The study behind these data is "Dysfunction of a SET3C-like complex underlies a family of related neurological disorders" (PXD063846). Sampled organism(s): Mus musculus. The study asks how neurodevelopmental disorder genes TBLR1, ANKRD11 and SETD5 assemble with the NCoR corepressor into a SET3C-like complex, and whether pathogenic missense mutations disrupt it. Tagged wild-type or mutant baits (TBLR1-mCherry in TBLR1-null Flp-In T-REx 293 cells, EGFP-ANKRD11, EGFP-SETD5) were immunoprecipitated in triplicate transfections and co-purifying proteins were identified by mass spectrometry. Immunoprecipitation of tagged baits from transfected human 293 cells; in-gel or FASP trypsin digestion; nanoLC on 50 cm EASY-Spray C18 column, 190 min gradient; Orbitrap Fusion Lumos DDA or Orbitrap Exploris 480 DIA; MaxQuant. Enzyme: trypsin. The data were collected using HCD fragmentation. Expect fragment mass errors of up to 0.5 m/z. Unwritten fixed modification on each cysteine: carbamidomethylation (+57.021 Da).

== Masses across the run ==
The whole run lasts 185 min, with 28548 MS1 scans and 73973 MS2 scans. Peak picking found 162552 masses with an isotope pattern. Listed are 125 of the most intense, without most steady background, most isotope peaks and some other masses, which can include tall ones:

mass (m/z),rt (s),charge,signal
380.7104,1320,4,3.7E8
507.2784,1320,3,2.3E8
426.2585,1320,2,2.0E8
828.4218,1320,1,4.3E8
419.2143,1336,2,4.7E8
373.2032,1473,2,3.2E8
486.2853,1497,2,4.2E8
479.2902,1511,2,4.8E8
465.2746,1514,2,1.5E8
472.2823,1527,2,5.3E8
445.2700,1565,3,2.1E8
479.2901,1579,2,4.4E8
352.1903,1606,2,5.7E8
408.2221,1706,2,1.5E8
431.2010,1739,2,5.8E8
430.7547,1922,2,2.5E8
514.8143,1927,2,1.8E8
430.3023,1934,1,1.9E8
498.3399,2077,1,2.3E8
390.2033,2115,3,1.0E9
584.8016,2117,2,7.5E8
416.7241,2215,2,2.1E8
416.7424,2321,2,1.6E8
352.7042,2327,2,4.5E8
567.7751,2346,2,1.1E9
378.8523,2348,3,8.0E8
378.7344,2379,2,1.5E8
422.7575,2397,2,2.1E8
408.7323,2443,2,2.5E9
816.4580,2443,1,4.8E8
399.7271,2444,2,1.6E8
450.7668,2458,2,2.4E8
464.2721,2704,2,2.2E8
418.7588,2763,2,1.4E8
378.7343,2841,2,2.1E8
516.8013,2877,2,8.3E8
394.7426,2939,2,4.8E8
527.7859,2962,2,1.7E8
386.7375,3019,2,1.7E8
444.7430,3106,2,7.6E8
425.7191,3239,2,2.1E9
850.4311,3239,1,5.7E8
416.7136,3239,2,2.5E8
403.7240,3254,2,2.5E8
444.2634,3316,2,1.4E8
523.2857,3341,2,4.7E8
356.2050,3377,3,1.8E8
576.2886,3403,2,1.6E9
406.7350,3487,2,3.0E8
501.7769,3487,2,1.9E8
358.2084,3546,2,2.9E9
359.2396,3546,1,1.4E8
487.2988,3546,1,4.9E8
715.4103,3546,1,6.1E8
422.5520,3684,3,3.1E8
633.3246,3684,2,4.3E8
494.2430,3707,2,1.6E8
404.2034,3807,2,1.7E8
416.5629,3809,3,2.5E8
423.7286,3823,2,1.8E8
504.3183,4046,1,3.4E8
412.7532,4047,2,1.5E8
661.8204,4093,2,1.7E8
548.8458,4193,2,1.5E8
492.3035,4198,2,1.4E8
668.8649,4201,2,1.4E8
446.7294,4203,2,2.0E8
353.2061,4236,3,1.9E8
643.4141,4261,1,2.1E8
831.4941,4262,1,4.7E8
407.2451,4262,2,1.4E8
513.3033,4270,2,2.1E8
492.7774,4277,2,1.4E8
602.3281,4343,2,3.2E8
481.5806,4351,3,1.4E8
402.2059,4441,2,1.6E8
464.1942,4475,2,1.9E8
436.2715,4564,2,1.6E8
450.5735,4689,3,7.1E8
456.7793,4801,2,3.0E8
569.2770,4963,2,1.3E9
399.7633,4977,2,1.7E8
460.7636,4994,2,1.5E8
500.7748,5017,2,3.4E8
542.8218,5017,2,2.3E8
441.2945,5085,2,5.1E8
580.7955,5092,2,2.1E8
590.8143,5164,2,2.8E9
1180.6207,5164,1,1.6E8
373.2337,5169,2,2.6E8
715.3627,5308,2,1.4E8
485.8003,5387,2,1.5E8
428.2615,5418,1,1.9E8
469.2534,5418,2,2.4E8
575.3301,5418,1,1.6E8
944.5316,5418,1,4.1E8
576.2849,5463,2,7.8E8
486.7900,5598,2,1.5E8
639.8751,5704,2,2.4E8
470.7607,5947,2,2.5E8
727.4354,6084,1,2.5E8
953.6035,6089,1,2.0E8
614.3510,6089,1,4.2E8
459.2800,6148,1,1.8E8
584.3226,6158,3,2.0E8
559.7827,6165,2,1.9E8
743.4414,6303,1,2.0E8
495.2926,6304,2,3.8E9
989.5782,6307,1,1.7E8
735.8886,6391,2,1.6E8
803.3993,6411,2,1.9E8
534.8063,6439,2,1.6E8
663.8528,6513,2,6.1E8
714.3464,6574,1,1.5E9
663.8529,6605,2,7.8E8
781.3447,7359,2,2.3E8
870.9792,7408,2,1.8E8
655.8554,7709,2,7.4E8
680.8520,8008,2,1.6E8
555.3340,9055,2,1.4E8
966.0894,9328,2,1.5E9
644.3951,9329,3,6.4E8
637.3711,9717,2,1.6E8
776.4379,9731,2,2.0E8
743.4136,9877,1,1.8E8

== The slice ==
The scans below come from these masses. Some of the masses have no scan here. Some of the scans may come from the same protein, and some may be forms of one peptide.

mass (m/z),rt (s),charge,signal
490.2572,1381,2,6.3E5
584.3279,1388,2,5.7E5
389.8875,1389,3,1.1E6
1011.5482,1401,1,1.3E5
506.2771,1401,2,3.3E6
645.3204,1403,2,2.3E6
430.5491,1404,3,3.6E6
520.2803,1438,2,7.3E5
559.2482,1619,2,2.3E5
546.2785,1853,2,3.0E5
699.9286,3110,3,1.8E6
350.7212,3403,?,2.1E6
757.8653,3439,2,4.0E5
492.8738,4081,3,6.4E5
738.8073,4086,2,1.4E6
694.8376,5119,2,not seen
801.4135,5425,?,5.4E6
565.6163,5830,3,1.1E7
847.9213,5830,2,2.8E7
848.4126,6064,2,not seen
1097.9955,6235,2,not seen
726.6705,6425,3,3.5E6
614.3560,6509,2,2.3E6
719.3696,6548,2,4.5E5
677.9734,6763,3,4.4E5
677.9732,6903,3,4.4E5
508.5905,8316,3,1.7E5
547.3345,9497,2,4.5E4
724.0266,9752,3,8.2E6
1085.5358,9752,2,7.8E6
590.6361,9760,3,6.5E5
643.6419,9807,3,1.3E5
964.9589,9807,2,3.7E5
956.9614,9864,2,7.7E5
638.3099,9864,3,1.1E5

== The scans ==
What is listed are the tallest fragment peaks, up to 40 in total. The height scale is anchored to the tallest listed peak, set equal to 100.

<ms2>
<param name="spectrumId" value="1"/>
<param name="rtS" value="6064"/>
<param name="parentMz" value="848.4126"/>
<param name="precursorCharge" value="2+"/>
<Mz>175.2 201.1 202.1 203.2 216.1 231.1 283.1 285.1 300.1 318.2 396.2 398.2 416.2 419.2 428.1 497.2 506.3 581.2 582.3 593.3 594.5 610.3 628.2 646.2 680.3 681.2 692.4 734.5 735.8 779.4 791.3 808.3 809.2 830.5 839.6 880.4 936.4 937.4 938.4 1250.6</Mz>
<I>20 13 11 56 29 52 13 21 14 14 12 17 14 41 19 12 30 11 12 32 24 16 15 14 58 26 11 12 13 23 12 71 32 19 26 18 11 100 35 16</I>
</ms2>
Matches: {"TESQSLLQ[Deamidated]QSSSPFR": "80%", "TESQSLLQQ[Deamidated]SSSPFR": "20%"}
Localization is not certain.
Assigned peaks, taking the likeliest candidate: {"y8+": 937.4, "y7+": 808.3, "y6+": 680.3, "a2+": 203.2, "b2+": 231.1, "y3+": 419.2, "y8+ isotope": 938.4, "y7+ isotope": 809.2, "y5+": 593.3, "y4+": 506.3, "y6+ isotope": 681.2, "precursor-H2O++": 839.6, "y1+": 175.2, "b4-H2O+": 428.1, "y11+": 1250.6, "b6-H2O+": 628.2, "b3+": 318.2, "b6+": 646.2, "b3-H2O+": 300.1, "y7-NH3+": 791.3, "y10++": 582.3}

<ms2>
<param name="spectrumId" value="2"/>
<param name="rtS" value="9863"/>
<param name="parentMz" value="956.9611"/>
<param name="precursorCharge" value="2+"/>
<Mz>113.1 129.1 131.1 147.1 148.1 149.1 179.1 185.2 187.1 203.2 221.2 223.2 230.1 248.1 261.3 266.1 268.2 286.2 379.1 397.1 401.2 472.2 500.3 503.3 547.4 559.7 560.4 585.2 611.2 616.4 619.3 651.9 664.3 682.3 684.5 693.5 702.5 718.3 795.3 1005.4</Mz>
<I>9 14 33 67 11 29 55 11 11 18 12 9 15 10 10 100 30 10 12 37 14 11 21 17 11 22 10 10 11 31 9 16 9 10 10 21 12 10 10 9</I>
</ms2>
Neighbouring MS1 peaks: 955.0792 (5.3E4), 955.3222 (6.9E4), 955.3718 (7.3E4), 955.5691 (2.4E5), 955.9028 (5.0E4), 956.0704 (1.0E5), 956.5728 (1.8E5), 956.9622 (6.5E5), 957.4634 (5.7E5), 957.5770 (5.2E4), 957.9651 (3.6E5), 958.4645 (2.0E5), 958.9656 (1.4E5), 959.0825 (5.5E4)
Matches: {"TQGNVFATDAILATLMSC": "99%"}
Source protein: Eukaryotic translation initiation factor 3 subunit D (Eif3d, O70194)
Assigned peaks: {"y2+": 266.1, "y1+": 179.1, "y3+": 397.1, "b5+": 500.3, "b2+": 230.1, "b4+": 401.2, "y3-H2O+": 379.1, "y5+": 611.2, "a5+": 472.2, "y2-H2O+": 248.1, "b7+": 718.3, "y7+": 795.3, "y6+": 682.3, "y6-H2O+": 664.3, "b10+": 1005.4, "a6+": 619.3}

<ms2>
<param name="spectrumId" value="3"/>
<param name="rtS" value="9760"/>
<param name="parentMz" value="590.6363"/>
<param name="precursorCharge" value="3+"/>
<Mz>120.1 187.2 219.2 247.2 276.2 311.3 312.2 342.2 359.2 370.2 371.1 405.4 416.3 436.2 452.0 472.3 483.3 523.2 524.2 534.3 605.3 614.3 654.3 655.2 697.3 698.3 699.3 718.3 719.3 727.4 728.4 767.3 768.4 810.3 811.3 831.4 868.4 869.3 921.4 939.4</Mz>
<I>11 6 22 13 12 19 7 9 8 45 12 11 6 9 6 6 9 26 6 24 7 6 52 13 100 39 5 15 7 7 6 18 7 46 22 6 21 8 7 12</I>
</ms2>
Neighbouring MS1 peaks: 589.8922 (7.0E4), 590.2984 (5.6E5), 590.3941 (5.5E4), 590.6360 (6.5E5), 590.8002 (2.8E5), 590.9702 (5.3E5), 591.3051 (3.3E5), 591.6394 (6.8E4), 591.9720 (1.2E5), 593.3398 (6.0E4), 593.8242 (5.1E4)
Matches: {"VFATDAILATLMSCTR": "99%"}
Source protein: Eukaryotic translation initiation factor 3 subunit D (Eif3d, O70194)
Assigned peaks: {"y5+": 654.3, "y4+": 523.2, "b5+": 534.3, "y7+": 868.4, "y6+": 767.3, "b7+": 718.3, "y5+ isotope": 655.2, "b2+": 247.2, "y2+": 276.2, "y8+": 939.4, "Imm-F": 120.1, "y3+": 436.2, "y7+ isotope": 869.3, "y6+ isotope": 768.4, "b6+": 605.3, "y8-H2O+": 921.4, "b7+ isotope": 719.3, "b8++": 416.3, "b9++": 452.0, "y4+ isotope": 524.2, "b8+": 831.4}

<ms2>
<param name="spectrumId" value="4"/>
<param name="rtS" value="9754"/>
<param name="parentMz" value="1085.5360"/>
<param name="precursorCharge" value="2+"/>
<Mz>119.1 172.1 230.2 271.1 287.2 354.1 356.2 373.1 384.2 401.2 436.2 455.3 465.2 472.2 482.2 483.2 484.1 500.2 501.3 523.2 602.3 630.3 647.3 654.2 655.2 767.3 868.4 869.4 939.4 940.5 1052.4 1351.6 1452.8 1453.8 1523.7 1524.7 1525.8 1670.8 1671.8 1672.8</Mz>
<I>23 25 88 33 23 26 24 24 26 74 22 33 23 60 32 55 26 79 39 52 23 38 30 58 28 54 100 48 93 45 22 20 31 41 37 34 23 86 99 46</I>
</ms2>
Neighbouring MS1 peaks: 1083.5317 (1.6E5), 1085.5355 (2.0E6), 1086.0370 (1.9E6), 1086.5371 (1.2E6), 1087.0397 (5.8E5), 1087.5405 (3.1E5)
Compared with scan 2, the neutral mass is about 257.15 Da heavier. Shared peaks include scan 2's b2+, b4+ and b5+. Moved by the same mass: that scan's y1+ to 436.2 (y3+ here), y2+ to 523.2 (y4+ here), y3+ to 654.2 (y5+ here), y5+ to 868.4 (y7+ here), y6+ to 939.4 (y8+ here).
Matches: {"TQGNVFATDAILATLMSCTR": "99%"}
Source protein: Eukaryotic translation initiation factor 3 subunit D (Eif3d, O70194)
Assigned peaks: {"y7+": 868.4, "y15+ isotope": 1671.8, "y8+": 939.4, "b2+": 230.2, "y15+": 1670.8, "b5+": 500.2, "b4+": 401.2, "a5+": 472.2, "y5+": 654.2, "b5-NH3+": 483.2, "y6+": 767.3, "y4+": 523.2, "y7+ isotope": 869.4, "y8+ isotope": 940.5, "b6-NH3+": 630.3, "y14+": 1523.7, "y14+ isotope": 1524.7, "b5-H2O+": 482.2, "y13+": 1452.8, "b6+": 647.3, "y5+ isotope": 655.2, "b4-NH3+": 384.2, "a4+": 373.1, "b3+": 287.2, "y3+": 436.2, "y9+": 1052.4, "y12+": 1351.6}

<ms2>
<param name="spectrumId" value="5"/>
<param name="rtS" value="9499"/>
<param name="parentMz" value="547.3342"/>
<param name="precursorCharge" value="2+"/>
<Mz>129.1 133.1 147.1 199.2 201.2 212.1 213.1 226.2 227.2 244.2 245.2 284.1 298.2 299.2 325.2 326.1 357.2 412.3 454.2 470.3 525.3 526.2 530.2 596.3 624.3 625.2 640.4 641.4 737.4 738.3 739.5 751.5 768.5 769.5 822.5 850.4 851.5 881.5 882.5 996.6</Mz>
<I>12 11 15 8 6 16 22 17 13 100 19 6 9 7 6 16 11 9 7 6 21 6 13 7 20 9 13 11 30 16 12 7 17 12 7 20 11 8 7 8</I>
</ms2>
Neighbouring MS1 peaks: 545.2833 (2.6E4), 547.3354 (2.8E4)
Matches: {"PTVTAGLPLPK": "99%"}
Assigned peaks: {"y2+": 244.2, "b8+": 737.4, "y6+": 624.3, "b9+": 850.4, "y2-H2O+": 226.2, "b8+ isotope": 738.3, "y1+": 147.1, "b7+": 640.4, "y1-H2O+": 129.1, "y3+": 357.2, "b9+ isotope": 851.5, "y6+ isotope": 625.2, "b3+": 298.2, "b2+": 199.2, "y10+": 996.6, "a9+": 822.5, "y4+": 454.2, "y5++": 284.1, "b5+": 470.3}

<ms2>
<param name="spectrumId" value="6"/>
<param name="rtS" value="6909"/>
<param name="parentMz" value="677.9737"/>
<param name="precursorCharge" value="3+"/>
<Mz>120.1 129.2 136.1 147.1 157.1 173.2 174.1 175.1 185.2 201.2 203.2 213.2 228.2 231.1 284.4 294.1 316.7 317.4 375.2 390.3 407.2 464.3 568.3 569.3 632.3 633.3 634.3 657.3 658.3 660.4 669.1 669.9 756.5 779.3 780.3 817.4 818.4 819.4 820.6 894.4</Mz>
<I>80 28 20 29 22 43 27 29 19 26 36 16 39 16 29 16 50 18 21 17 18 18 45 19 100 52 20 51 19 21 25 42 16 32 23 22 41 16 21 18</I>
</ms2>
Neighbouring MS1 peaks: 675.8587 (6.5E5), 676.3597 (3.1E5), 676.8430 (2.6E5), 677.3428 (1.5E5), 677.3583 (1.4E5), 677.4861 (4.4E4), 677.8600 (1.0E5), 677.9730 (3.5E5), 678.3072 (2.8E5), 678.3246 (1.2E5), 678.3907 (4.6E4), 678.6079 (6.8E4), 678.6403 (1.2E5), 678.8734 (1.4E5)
Matches: {"SDW[Trp->Kynurenin]EVKEEMDFPQLM[Oxidation]K": "85%", "other": "15%"}
Source protein: Eukaryotic translation initiation factor 3 subunit D (Eif3d, O70194)
Assigned peaks: {"y5+": 632.3, "Imm-F": 120.1, "y5+ isotope": 633.3, "y5++": 316.7, "b2+": 203.2, "y6+": 779.3, "a2+": 175.1, "y1+": 147.1, "y13++": 820.6, "b6++ or b3-H2O+": 375.2, "b2-H2O+": 185.2, "y7+": 894.4, "y3+": 407.2, "y6++ or y3-NH3+": 390.3, "y2+": 294.1}

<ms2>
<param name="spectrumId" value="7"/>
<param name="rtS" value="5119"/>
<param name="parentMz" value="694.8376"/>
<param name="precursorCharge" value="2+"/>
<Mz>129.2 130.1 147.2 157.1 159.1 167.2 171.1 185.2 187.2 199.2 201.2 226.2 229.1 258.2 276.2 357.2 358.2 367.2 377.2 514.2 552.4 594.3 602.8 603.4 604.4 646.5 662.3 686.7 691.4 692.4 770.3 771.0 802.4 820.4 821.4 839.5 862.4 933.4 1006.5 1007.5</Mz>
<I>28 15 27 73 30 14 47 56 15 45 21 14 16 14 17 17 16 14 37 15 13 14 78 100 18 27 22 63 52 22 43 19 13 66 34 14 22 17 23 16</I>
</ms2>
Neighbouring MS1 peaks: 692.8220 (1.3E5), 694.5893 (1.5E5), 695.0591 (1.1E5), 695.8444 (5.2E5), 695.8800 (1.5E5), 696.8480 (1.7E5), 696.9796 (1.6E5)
Matches: {"PSPTWESNITEK": "99%"}
Assigned peaks: {"y10++": 602.8, "a2+": 157.1, "y7+": 820.4, "precursor-NH3++": 686.7, "b2+": 185.2, "y6+": 691.4, "y3+": 377.2, "y7+ isotope": 821.4, "Imm-W": 159.1, "y1-H2O+": 129.2, "y11++": 646.5, "y1+": 147.2, "y8+": 1006.5, "y6+ isotope": 692.4, "y5+": 604.4, "y2+": 276.2, "y8+ isotope": 1007.5, "y2-H2O+": 258.2, "b2-H2O+": 167.2, "y7-H2O+": 802.4}

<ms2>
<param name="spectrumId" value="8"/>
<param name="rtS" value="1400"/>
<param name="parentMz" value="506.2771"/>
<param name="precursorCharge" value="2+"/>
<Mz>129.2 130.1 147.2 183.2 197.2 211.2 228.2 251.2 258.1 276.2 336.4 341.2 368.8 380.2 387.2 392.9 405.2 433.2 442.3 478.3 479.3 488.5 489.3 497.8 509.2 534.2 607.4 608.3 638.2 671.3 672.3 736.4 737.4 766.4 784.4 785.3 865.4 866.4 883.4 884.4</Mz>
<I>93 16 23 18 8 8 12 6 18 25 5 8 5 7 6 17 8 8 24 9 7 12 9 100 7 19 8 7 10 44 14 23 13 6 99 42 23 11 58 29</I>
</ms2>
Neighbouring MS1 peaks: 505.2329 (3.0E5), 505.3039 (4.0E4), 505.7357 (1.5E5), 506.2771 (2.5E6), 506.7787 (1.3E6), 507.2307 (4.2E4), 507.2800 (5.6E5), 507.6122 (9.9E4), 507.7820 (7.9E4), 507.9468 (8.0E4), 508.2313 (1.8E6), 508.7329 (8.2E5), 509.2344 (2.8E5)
Matches: {"KVLHEEEK": "99%"}
Source protein: G protein pathway suppressor 2 (Gps2, Q921N8)
Assigned peaks: {"y6+": 784.4, "y1-H2O+": 129.2, "y7+": 883.4, "y5+": 671.3, "y6+ isotope": 785.3, "y7+ isotope": 884.4, "y2+": 276.2, "y7++": 442.3, "b6+": 736.4, "y1+": 147.2, "b7+": 865.4, "y4+": 534.2, "y2-H2O+": 258.1, "y6++": 392.9, "y5+ isotope": 672.3, "b6+ isotope": 737.4, "b2+": 228.2, "b4+": 478.3, "b3+": 341.2, "y3+": 405.2, "b7++ or y7-H2O++": 433.2, "b5+": 607.4, "b2-NH3+": 211.2, "y3-H2O+": 387.2, "y6-H2O+": 766.4, "b6++": 368.8, "y5++": 336.4}

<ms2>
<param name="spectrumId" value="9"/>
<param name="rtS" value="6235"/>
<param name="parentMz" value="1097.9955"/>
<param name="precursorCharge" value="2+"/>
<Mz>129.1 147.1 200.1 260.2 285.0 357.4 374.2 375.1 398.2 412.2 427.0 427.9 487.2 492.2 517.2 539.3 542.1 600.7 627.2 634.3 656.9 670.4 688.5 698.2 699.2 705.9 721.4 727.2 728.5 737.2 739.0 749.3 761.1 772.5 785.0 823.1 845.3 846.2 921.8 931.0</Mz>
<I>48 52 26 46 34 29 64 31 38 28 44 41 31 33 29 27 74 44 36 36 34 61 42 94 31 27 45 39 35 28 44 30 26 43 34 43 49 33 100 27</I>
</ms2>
Matches: {"CEHDGVM[Oxidation]TGAN[Deamidated]GEVSFINIK": "60%", "CEHDGVM[Oxidation]TGANGEVSFINIK picked at isotope +1": "20%", "other": "20%"}
Deamidation and a 13C precursor both add about 1 Da.
Source protein: Eukaryotic translation initiation factor 3 subunit D (Eif3d, O70194), if the peptide is right
Assigned peaks, taking the likeliest candidate: {"b6+": 698.2, "b4+": 542.1, "y3+": 374.2, "y1+": 147.1, "b7+": 845.3, "y1-H2O+": 129.1, "y2+": 260.2, "y6+": 721.4, "b3+": 427.0, "y5+": 634.3, "b7+ isotope": 846.2, "y4+": 487.2, "b6+ isotope": 699.2, "y14++": 749.3}

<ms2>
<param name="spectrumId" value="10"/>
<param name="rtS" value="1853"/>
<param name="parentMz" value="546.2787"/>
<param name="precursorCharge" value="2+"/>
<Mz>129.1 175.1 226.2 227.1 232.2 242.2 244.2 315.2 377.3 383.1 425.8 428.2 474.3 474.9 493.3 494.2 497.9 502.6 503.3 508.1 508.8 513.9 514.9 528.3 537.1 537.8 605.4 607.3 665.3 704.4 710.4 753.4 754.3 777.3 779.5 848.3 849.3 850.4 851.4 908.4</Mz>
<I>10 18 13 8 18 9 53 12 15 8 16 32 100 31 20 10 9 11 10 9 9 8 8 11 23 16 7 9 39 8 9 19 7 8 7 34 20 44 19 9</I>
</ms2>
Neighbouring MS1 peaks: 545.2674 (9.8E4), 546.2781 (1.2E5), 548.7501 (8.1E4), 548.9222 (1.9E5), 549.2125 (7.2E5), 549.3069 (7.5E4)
Matches: {"SGPPHETAAPK": "99%"}
Assigned peaks: {"y9++": 474.3, "y2+": 244.2, "y8+": 850.4, "b9+": 848.3, "precursor-H2O++": 537.1, "b9+ isotope": 849.3, "y7+": 753.4, "y8+ isotope": 851.4, "y8++": 425.8, "y7++": 377.3, "y2-H2O+": 226.2, "y3+": 315.2, "y1-H2O+": 129.1, "b3+": 242.2, "b8+": 777.3, "b6+": 605.4, "y7+ isotope": 754.3}

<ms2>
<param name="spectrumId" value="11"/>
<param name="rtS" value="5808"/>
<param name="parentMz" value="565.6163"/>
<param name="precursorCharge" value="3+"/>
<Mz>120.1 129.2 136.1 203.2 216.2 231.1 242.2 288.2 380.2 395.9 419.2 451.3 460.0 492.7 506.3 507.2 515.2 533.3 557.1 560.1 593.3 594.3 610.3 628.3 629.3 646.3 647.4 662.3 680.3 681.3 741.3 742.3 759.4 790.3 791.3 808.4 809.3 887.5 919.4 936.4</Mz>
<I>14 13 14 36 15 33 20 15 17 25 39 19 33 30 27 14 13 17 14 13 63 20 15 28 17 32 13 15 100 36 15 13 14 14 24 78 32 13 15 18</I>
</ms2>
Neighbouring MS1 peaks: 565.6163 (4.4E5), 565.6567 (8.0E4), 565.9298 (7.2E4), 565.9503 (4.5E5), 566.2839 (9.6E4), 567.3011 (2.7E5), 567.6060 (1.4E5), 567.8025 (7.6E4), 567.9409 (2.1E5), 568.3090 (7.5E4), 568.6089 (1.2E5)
Matches: {"TESQSLLQQSSSPFR": "99%"}
Assigned peaks: {"y6+": 680.3, "y7+": 808.4, "y5+": 593.3, "y3+": 419.2, "y6+ isotope": 681.3, "a2+": 203.2, "b2+": 231.1, "b6+": 646.3, "y7+ isotope": 809.3, "b6-H2O+": 628.3, "y4+": 506.3, "y7-NH3+": 791.3, "y5+ isotope": 594.3, "y8+": 936.4, "b7++": 380.2, "b5+": 533.3, "y6-H2O+": 662.3, "y8-NH3+": 919.4, "b7+": 759.4, "Imm-F": 120.1, "b6+ isotope": 647.4, "b5-H2O+": 515.2, "b8+": 887.5}

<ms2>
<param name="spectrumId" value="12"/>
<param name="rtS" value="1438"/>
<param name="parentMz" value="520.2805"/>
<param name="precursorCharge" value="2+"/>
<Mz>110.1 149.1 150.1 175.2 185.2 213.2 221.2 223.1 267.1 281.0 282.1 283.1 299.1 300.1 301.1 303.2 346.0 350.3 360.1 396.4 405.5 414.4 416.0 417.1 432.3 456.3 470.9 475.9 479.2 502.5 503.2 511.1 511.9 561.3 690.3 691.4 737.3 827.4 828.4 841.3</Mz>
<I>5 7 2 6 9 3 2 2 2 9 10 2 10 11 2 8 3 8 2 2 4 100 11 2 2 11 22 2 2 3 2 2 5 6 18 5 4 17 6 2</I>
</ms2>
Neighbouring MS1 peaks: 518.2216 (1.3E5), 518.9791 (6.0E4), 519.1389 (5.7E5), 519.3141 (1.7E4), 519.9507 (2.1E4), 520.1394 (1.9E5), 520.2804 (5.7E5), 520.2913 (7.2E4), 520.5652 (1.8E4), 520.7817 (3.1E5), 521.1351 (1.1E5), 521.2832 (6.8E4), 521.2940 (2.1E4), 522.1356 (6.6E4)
Matches: {"VLHEEEKR": "99%"}
Source protein: G protein pathway suppressor 2 (Gps2, Q921N8)
Assigned peaks: {"y6++": 414.4, "y7++": 470.9, "y5+": 690.3, "y6+": 827.4, "a2+": 185.2, "y4++": 281.0, "y2+": 303.2, "b3+": 350.3, "y6+ isotope": 828.4, "y1+": 175.2, "y4+": 561.3, "y5+ isotope": 691.4, "Imm-H": 110.1, "b6+": 737.3, "b2+": 213.2, "y3+": 432.3, "b4+": 479.2}

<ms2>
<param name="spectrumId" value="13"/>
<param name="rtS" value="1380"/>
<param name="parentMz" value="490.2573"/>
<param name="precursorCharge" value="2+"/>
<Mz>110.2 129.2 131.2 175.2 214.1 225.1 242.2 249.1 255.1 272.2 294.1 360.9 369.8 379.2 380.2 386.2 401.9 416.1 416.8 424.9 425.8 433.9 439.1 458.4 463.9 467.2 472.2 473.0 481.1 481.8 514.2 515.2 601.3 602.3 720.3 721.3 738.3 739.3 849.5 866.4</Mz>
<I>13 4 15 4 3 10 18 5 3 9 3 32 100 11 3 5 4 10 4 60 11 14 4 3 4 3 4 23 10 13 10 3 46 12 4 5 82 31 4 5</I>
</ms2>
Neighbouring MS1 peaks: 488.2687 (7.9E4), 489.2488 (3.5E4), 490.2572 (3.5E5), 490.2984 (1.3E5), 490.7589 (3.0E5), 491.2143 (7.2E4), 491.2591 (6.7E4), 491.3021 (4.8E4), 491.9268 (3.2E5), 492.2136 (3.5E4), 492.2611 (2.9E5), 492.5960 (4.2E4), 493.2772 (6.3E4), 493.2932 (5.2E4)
Matches: {"IQHSQNPR": "99%"}
Source protein: G protein pathway suppressor 2 (Gps2, Q921N8)
Assigned peaks: {"y6++": 369.8, "y6+": 738.3, "y7-H2O++": 424.9, "y5+": 601.3, "y6-H2O++": 360.9, "y6+ isotope": 739.3, "b2+": 242.2, "y7++": 433.9, "Imm-H": 110.2, "y5+ isotope": 602.3, "b3+": 379.2, "b2-NH3+": 225.1, "y4+": 514.2, "precursor-H2O++": 481.1, "y2+": 272.2, "y3+": 386.2, "y7+": 866.4, "y6-NH3+": 721.3, "y7-NH3+": 849.5, "y1+": 175.2, "b3+ isotope": 380.2, "a2+": 214.1, "y2-NH3+": 255.1, "y4+ isotope": 515.2}

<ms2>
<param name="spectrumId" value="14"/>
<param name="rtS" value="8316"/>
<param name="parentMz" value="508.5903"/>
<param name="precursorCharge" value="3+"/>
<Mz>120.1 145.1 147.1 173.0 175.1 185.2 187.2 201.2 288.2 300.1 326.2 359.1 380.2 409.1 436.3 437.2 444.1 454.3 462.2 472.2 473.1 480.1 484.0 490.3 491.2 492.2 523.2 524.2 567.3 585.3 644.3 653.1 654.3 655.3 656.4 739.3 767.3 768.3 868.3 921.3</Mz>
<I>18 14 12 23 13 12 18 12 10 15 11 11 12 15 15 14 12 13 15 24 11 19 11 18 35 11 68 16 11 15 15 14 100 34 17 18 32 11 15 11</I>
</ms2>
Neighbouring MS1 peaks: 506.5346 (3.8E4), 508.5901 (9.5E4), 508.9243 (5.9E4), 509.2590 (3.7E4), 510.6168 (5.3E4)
Compared with scan 3, the neutral mass is about 246.14 Da lighter. The peaks in common include that scan's y3+, y4+, y5+, y6+ and y7+. Moved by the same mass: that scan's b5+ to 288.2 (b3+ here), b6+ to 359.1 (b4+ here), b7+ to 472.2 (b5+ here), b8+ to 585.3 (b6+ here).
Matches: {"ATDAILATLMSCTR": "99%"}
Source protein: Eukaryotic translation initiation factor 3 subunit D (Eif3d, O70194)
Assigned peaks: {"y5+": 654.3, "y4+": 523.2, "y5+ isotope": 655.3, "y6+": 767.3, "b5+": 472.2, "b2+": 173.0, "y4+ isotope": 524.2, "y7+": 868.3, "b6+": 585.3, "y3+": 436.3, "a2+": 145.1, "b5-H2O+": 454.3, "y1+": 175.1, "b4+": 359.1, "b6-H2O+": 567.3, "y6+ isotope": 768.3, "b3+": 288.2}

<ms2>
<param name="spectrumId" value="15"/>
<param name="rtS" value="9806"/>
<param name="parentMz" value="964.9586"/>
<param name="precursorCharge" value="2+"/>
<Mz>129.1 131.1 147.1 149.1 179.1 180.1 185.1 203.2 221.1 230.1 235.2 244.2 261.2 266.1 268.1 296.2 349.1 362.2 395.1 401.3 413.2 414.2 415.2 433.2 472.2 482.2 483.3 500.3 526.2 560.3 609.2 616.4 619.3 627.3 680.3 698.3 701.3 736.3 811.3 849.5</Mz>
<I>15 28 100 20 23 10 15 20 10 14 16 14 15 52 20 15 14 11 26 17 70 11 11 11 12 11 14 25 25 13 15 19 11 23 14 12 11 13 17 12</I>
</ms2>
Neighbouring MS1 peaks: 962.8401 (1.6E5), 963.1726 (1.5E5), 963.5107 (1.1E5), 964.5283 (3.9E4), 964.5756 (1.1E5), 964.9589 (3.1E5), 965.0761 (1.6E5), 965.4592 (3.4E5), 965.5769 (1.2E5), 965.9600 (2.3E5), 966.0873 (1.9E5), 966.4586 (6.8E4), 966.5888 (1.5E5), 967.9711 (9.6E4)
Compared with scan 2, this peptide measures about 16.00 Da heavier. Recurring here: scan 2's b2+, b4+, b5+, y1+ and y2+. Moved by the same mass: that scan's y3+ to 413.2, y5+ to 627.3, y6+ to 698.3, y7+ to 811.3.
Matches: {"TQGNVFATDAILATLM[Oxidation]SC": "99%"}
Source protein: Eukaryotic translation initiation factor 3 subunit D (Eif3d, O70194)
Assigned peaks: {"y3+": 413.2, "y2+": 266.1, "y3-H2O+": 395.1, "b5+": 500.3, "y4+": 526.2, "y1+": 179.1, "y5+": 627.3, "b4+": 401.3, "y7+": 811.3, "y5-H2O+": 609.2, "b2+": 230.1, "y6-H2O+": 680.3, "b5-NH3+": 483.3, "y6+": 698.3, "a5+": 472.2, "b7-NH3+": 701.3, "b5-H2O+": 482.2, "y3+ isotope": 414.2, "a6+": 619.3}

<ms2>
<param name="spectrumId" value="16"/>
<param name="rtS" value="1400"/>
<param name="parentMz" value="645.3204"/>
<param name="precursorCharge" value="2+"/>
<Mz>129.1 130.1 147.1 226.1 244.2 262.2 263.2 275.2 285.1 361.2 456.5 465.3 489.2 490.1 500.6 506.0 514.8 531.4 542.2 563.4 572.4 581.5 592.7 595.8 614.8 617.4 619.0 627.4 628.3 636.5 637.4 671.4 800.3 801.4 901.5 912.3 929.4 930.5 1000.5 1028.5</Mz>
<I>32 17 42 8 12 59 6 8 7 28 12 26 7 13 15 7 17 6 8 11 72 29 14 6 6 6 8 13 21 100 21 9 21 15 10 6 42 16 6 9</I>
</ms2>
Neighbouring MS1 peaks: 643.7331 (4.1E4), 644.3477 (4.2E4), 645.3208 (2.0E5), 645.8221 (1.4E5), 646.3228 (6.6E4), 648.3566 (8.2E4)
Matches: {"KRQEEEEVDK": "99%"}
Source protein: G protein pathway suppressor 2 (Gps2, Q921N8)
Assigned peaks: {"precursor-H2O++": 636.5, "b9++ or y9-H2O++": 572.4, "y2+": 262.2, "b7+": 929.4, "y1+": 147.1, "y1-H2O+": 129.1, "y9++": 581.5, "y3+": 361.2, "b7++": 465.3, "b6+": 800.3, "b8++": 514.8, "b7+ isotope": 930.5, "y4+": 490.1, "b5+": 671.4, "b8+": 1028.5, "b4+": 542.2, "b2+": 285.1, "a8+": 1000.5, "b7-NH3+": 912.3}

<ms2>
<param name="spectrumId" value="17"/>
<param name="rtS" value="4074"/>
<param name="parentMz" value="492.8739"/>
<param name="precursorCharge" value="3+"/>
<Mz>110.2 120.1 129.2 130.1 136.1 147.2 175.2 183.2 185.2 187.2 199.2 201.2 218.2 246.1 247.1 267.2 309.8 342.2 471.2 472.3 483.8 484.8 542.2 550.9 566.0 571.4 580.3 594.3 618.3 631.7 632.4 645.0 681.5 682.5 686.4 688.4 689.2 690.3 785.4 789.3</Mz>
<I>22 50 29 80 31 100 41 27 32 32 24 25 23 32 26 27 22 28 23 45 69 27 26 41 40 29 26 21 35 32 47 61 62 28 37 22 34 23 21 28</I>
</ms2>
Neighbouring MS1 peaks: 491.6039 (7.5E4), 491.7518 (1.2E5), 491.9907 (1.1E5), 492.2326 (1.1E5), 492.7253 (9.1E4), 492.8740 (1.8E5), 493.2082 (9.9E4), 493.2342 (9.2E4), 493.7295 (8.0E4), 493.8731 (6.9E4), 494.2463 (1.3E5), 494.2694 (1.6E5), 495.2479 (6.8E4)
Matches: {"LTW[Trp->Kynurenin]HSCPEDEAQ": "85%", "other": "15%"}
Source protein: Chromobox protein homolog 3 (Cbx3, P23198)
Assigned peaks: {"y1+": 147.2, "b9++": 566.0, "a2+": 187.2, "y10++": 631.7, "y1-H2O+": 129.2, "b6+": 789.3, "b4+": 542.2, "y2-NH3+": 201.2, "y2+": 218.2, "Imm-H": 110.2, "y6+": 688.4}

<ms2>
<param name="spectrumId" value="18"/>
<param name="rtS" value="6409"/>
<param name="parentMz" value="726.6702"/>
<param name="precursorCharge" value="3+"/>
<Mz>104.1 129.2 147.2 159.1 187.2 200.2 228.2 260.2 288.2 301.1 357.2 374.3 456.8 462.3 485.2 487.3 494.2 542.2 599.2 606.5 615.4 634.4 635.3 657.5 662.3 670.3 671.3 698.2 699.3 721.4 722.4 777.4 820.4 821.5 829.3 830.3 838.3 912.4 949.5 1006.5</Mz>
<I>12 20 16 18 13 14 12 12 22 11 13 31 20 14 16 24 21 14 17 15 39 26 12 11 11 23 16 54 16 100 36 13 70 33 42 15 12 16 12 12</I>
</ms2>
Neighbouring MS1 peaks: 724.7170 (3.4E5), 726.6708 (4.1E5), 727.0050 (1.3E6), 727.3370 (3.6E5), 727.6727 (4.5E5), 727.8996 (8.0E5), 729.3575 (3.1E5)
Matches: {"CEHDGVMTGANGEVSFINIK": "99%"}
Source protein: Eukaryotic translation initiation factor 3 subunit D (Eif3d, O70194)
Assigned peaks: {"y6+": 721.4, "y7+": 820.4, "b6+": 698.2, "b7+": 829.3, "b12++": 615.4, "y6+ isotope": 722.4, "y7+ isotope": 821.5, "y3+": 374.3, "y5+": 634.4, "y4+": 487.3, "b9++": 494.2, "y1-H2O+": 129.2, "b5+": 599.2, "y1+": 147.2, "b6+ isotope": 699.3, "b8-H2O+": 912.4, "b7+ isotope": 830.3, "b4+": 542.2, "y3-NH3+": 357.2, "Imm-M": 104.1, "y5+ isotope": 635.3, "y8+": 949.5, "y2+": 260.2, "y9+": 1006.5}

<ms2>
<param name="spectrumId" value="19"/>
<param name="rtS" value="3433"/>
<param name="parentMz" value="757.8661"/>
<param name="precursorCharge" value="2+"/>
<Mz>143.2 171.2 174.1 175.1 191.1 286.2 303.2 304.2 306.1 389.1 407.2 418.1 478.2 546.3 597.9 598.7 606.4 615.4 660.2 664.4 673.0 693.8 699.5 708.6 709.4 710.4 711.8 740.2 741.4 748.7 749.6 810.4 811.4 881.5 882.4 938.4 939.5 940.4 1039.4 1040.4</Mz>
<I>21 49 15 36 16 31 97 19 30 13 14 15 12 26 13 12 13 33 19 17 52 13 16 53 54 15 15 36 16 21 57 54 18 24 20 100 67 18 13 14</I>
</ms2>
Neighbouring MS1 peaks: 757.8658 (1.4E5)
Matches: {"VADW[Trp->Kynurenin]TGATYQDKR": "90%"}
Source protein: Eukaryotic translation initiation factor 3 subunit D (Eif3d, O70194)
Assigned peaks: {"y8+": 938.4, "y2+": 303.2, "y8+ isotope": 939.5, "y5+": 709.4, "y6+": 810.4, "y12++": 708.6, "y11++": 673.0, "b2+": 171.2, "y1+": 175.1, "y10++": 615.4, "b3+": 286.2, "y4+": 546.3, "y7+": 881.5, "a2+": 143.2, "precursor-H2O++": 748.7, "y6+ isotope": 811.4, "y12-H2O++": 699.5, "y3+": 418.1, "y5+ isotope": 710.4, "y9+": 1039.4}

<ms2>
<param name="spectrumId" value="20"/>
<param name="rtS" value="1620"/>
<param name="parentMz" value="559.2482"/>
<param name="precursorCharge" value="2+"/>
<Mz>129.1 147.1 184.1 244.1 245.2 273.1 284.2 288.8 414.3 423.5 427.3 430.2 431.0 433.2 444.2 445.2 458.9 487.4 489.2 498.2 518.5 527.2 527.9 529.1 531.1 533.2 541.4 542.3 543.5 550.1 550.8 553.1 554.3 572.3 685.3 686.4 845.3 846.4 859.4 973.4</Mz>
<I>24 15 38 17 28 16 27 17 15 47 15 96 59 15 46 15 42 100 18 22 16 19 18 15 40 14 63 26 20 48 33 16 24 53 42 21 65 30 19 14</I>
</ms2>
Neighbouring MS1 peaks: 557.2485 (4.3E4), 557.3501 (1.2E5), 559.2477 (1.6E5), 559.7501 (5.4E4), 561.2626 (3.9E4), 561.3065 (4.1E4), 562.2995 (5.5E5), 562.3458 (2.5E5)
Matches: {"GSGACIQCHK": "99%"}
Source protein: Peregrin (Brpf1, B2RRD7)
Assigned peaks: {"y8++": 487.4, "y6+": 845.3, "y4+": 572.3, "precursor-H2O++": 550.1, "y6++": 423.5, "y3+": 444.2, "y5+": 685.3, "y7++": 458.9, "y9++": 531.1, "b3-H2O+": 184.1, "y6+ isotope": 846.4, "a4+": 245.2, "y2+": 284.2, "y1-H2O+": 129.1, "y4-H2O+": 554.3, "y5+ isotope": 686.4, "b4+": 273.1, "y1+": 147.1, "b5+": 433.2, "y3+ isotope": 445.2, "y8+": 973.4}

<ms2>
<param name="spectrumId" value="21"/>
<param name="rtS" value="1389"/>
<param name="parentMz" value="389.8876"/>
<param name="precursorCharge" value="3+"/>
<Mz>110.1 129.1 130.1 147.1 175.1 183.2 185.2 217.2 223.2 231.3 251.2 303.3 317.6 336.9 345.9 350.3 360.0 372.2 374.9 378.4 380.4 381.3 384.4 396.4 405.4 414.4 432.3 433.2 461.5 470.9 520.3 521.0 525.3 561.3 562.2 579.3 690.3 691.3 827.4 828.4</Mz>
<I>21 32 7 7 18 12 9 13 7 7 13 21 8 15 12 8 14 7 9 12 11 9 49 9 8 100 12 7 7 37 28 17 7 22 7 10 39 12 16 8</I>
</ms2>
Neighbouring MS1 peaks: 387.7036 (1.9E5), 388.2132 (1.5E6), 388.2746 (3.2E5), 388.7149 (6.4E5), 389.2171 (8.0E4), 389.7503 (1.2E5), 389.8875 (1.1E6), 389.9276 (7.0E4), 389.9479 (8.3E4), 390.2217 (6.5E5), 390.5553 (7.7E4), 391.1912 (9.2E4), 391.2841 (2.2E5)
Compared with scan 12, the neutral mass is about 128.09 Da heavier. The peaks in common include that scan's y1+, y2+, y3+, y4+, y5+, y6+, y6++ and y7++.
Matches: {"KVLHEEEKR": "99%"}
Source protein: G protein pathway suppressor 2 (Gps2, Q921N8)
Assigned peaks: {"y6++": 414.4, "y5+": 690.3, "y7++": 470.9, "y8++": 520.3, "y4+": 561.3, "y2+": 303.3, "Imm-H": 110.1, "y1+": 175.1, "y6+": 827.4, "y5-H2O++": 336.9, "y5+ isotope": 691.3, "y5++": 345.9, "y3+": 432.3, "y6-H2O++": 405.4, "y6+ isotope": 828.4, "y4+ isotope": 562.2}

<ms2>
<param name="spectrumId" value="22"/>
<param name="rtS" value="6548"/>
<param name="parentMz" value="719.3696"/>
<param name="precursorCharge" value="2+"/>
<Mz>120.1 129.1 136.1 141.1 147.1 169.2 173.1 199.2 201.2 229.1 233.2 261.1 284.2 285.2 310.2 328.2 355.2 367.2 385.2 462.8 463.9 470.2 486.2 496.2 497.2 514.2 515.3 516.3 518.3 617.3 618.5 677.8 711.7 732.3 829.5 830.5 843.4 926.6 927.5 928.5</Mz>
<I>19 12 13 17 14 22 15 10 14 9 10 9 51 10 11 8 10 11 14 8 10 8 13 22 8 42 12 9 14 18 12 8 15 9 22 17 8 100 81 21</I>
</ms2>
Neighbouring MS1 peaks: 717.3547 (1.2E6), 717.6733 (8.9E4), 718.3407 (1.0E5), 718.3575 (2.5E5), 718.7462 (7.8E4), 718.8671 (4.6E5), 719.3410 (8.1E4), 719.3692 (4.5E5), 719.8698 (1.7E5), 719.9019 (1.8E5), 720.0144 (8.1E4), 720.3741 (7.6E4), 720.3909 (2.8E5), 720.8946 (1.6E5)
Matches: unassigned

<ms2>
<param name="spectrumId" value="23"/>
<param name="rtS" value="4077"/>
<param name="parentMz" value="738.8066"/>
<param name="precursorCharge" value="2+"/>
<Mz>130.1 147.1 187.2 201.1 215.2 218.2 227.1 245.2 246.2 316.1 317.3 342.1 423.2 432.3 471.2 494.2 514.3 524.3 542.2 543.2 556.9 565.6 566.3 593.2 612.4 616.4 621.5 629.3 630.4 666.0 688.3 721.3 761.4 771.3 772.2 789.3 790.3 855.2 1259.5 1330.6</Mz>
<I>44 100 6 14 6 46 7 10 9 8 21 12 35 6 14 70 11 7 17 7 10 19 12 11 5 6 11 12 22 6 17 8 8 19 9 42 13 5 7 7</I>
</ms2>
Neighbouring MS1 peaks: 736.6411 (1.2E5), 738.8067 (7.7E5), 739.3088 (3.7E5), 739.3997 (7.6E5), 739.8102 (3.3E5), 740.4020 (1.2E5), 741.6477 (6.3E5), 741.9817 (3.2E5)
Same neutral mass as scan 17, at another charge and at about the same time. The peaks in common include that scan's b4+, b6+, y1+, y2+ and y6+.
Matches: {"LTW[Trp->Kynurenin]HSCPEDEAQ": "90%"}
Source protein: Chromobox protein homolog 3 (Cbx3, P23198)
Assigned peaks: {"y1+": 147.1, "y2+": 218.2, "b6+": 789.3, "b10++": 630.4, "b6-H2O+": 771.3, "b4+": 542.2, "y6+": 688.3, "y2-NH3+": 201.1, "b6+ isotope": 790.3, "b5+": 629.3, "a4+": 514.3, "b9-H2O++": 556.9, "b6-H2O+ isotope": 772.2, "a6+": 761.4, "b10+": 1259.5, "b11+": 1330.6, "b4+ isotope": 543.2, "b4-H2O+": 524.3, "b11++": 666.0, "b2+": 215.2, "a2+": 187.2}

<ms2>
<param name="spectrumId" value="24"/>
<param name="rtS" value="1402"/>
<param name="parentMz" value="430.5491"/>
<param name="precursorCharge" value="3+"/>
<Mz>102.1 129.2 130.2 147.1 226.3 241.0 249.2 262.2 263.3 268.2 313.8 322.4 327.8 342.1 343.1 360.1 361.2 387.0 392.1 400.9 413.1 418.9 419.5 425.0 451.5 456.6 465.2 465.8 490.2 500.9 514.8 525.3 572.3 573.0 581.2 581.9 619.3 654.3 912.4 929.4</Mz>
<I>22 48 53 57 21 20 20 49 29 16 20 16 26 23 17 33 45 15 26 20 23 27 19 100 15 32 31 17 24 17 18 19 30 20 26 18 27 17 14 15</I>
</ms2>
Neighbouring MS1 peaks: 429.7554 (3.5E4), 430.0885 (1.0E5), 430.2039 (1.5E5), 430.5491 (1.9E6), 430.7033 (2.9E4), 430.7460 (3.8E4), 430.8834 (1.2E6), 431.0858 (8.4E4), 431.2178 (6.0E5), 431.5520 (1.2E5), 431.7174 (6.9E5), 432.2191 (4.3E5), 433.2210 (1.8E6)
Same neutral mass as scan 16, at another charge and at about the same time. Recurring here: that scan's b7+, b7++, b8++, y1+, y2+, y3+, y4+ and y9++.
Matches: {"KRQEEEEVDK": "99%"}
Source protein: G protein pathway suppressor 2 (Gps2, Q921N8)
Assigned peaks: {"y1+": 147.1, "y2+": 262.2, "y1-H2O+": 129.2, "y3+": 361.2, "b7++": 465.2, "b9++": 572.3, "y5+": 619.3, "y9++": 581.2, "y4+": 490.2, "b6++": 400.9, "b4-NH3+": 525.3, "b8++": 514.8, "b5-NH3+": 654.3, "b2-NH3+": 268.2, "b7+": 929.4, "b7-NH3+": 912.4}

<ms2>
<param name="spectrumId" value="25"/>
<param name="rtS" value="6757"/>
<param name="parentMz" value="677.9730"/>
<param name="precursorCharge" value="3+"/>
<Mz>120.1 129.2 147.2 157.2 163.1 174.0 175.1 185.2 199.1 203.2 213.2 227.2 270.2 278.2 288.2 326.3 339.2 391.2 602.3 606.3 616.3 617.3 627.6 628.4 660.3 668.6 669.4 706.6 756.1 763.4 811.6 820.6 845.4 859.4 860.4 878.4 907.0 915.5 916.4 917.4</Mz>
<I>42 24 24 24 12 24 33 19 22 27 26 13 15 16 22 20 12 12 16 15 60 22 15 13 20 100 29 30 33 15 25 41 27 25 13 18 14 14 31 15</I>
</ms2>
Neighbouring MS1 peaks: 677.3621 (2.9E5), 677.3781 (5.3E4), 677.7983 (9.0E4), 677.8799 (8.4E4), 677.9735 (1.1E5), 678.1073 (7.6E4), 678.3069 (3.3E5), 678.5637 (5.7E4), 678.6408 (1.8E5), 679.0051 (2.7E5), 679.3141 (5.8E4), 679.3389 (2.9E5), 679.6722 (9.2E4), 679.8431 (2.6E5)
Same precursor as scan 6, but 3 min earlier. A modification may sit on another residue here, which would move the fragments between the two sites. The peaks in common include scan 6's b2+, y1+ and y13++.
Matches: {"SDW[Trp->Kynurenin]EVKEEM[Oxidation]DFPQLMK": "90%"}
Source protein: Eukaryotic translation initiation factor 3 subunit D (Eif3d, O70194)
Assigned peaks: {"y5+": 616.3, "Imm-F": 120.1, "y13++": 820.6, "y12++": 756.1, "a2+": 175.1, "y11++": 706.6, "b2+": 203.2, "y13-H2O++": 811.6, "y1+": 147.2, "y1-H2O+": 129.2, "y5+ isotope": 617.3, "y7+ or b7+": 878.4, "y2+": 278.2, "y6+": 763.4, "y14++": 915.5, "y3+": 391.2}

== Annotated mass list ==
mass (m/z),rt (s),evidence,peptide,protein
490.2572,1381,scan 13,IQHSQNPR,Gps2
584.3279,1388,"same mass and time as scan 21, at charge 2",KVLHEEEKR,Gps2
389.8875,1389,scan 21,KVLHEEEKR,Gps2
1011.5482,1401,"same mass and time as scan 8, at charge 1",KVLHEEEK,Gps2
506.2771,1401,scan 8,KVLHEEEK,Gps2
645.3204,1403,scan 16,KRQEEEEVDK,Gps2
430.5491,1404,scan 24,KRQEEEEVDK,Gps2
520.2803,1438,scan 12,VLHEEEKR,Gps2
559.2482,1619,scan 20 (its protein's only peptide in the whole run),GSGACIQCHK,Brpf1 (rests on one peptide)
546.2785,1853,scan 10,SGPPHETAAPK,-
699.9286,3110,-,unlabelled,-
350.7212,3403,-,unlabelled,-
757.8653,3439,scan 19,VADW[Trp->Kynurenin]TGATYQDKR,Eif3d
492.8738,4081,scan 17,LTW[Trp->Kynurenin]HSCPEDEAQ,Cbx3
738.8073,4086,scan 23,LTW[Trp->Kynurenin]HSCPEDEAQ,Cbx3
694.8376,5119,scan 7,PSPTWESNITEK,-
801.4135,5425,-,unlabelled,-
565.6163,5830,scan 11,TESQSLLQQSSSPFR,-
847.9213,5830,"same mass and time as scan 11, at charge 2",TESQSLLQQSSSPFR,-
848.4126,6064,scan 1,TESQSLLQ[Deamidated]QSSSPFR (site uncertain),-
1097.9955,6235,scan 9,CEHDGVM[Oxidation]TGAN[Deamidated]GEVSFINIK (uncertain),"Eif3d, if the peptide is right"
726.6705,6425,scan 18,CEHDGVMTGANGEVSFINIK,Eif3d
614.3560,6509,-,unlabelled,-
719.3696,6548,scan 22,unlabelled,-
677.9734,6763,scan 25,SDW[Trp->Kynurenin]EVKEEM[Oxidation]DFPQLMK,Eif3d
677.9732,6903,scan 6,SDW[Trp->Kynurenin]EVKEEMDFPQLM[Oxidation]K,Eif3d
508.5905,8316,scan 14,ATDAILATLMSCTR,Eif3d
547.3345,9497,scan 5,PTVTAGLPLPK,-
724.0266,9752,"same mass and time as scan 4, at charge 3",TQGNVFATDAILATLMSCTR,Eif3d
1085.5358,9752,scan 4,TQGNVFATDAILATLMSCTR,Eif3d
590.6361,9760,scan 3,VFATDAILATLMSCTR,Eif3d
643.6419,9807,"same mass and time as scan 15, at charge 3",TQGNVFATDAILATLM[Oxidation]SC,Eif3d
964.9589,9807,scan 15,TQGNVFATDAILATLM[Oxidation]SC,Eif3d
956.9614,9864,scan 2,TQGNVFATDAILATLMSC,Eif3d
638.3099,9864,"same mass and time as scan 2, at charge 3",TQGNVFATDAILATLMSC,Eif3d

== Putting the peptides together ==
- Scans 2, 3, 4, 6, 14, 15, 18, 19 and 25: 7 peptides of Eukaryotic translation initiation factor 3 subunit D (Eif3d, O70194). These scans cover residues 42-54, 166-181, 241-260 and 375-394 of its 548 residues. Scan 9 may belong here too.
- Scans 8, 12, 13, 16, 21 and 24: 5 peptides of G protein pathway suppressor 2 (Gps2, Q921N8). These scans cover residues 29-38, 92-100 and 316-323 of its 327 residues.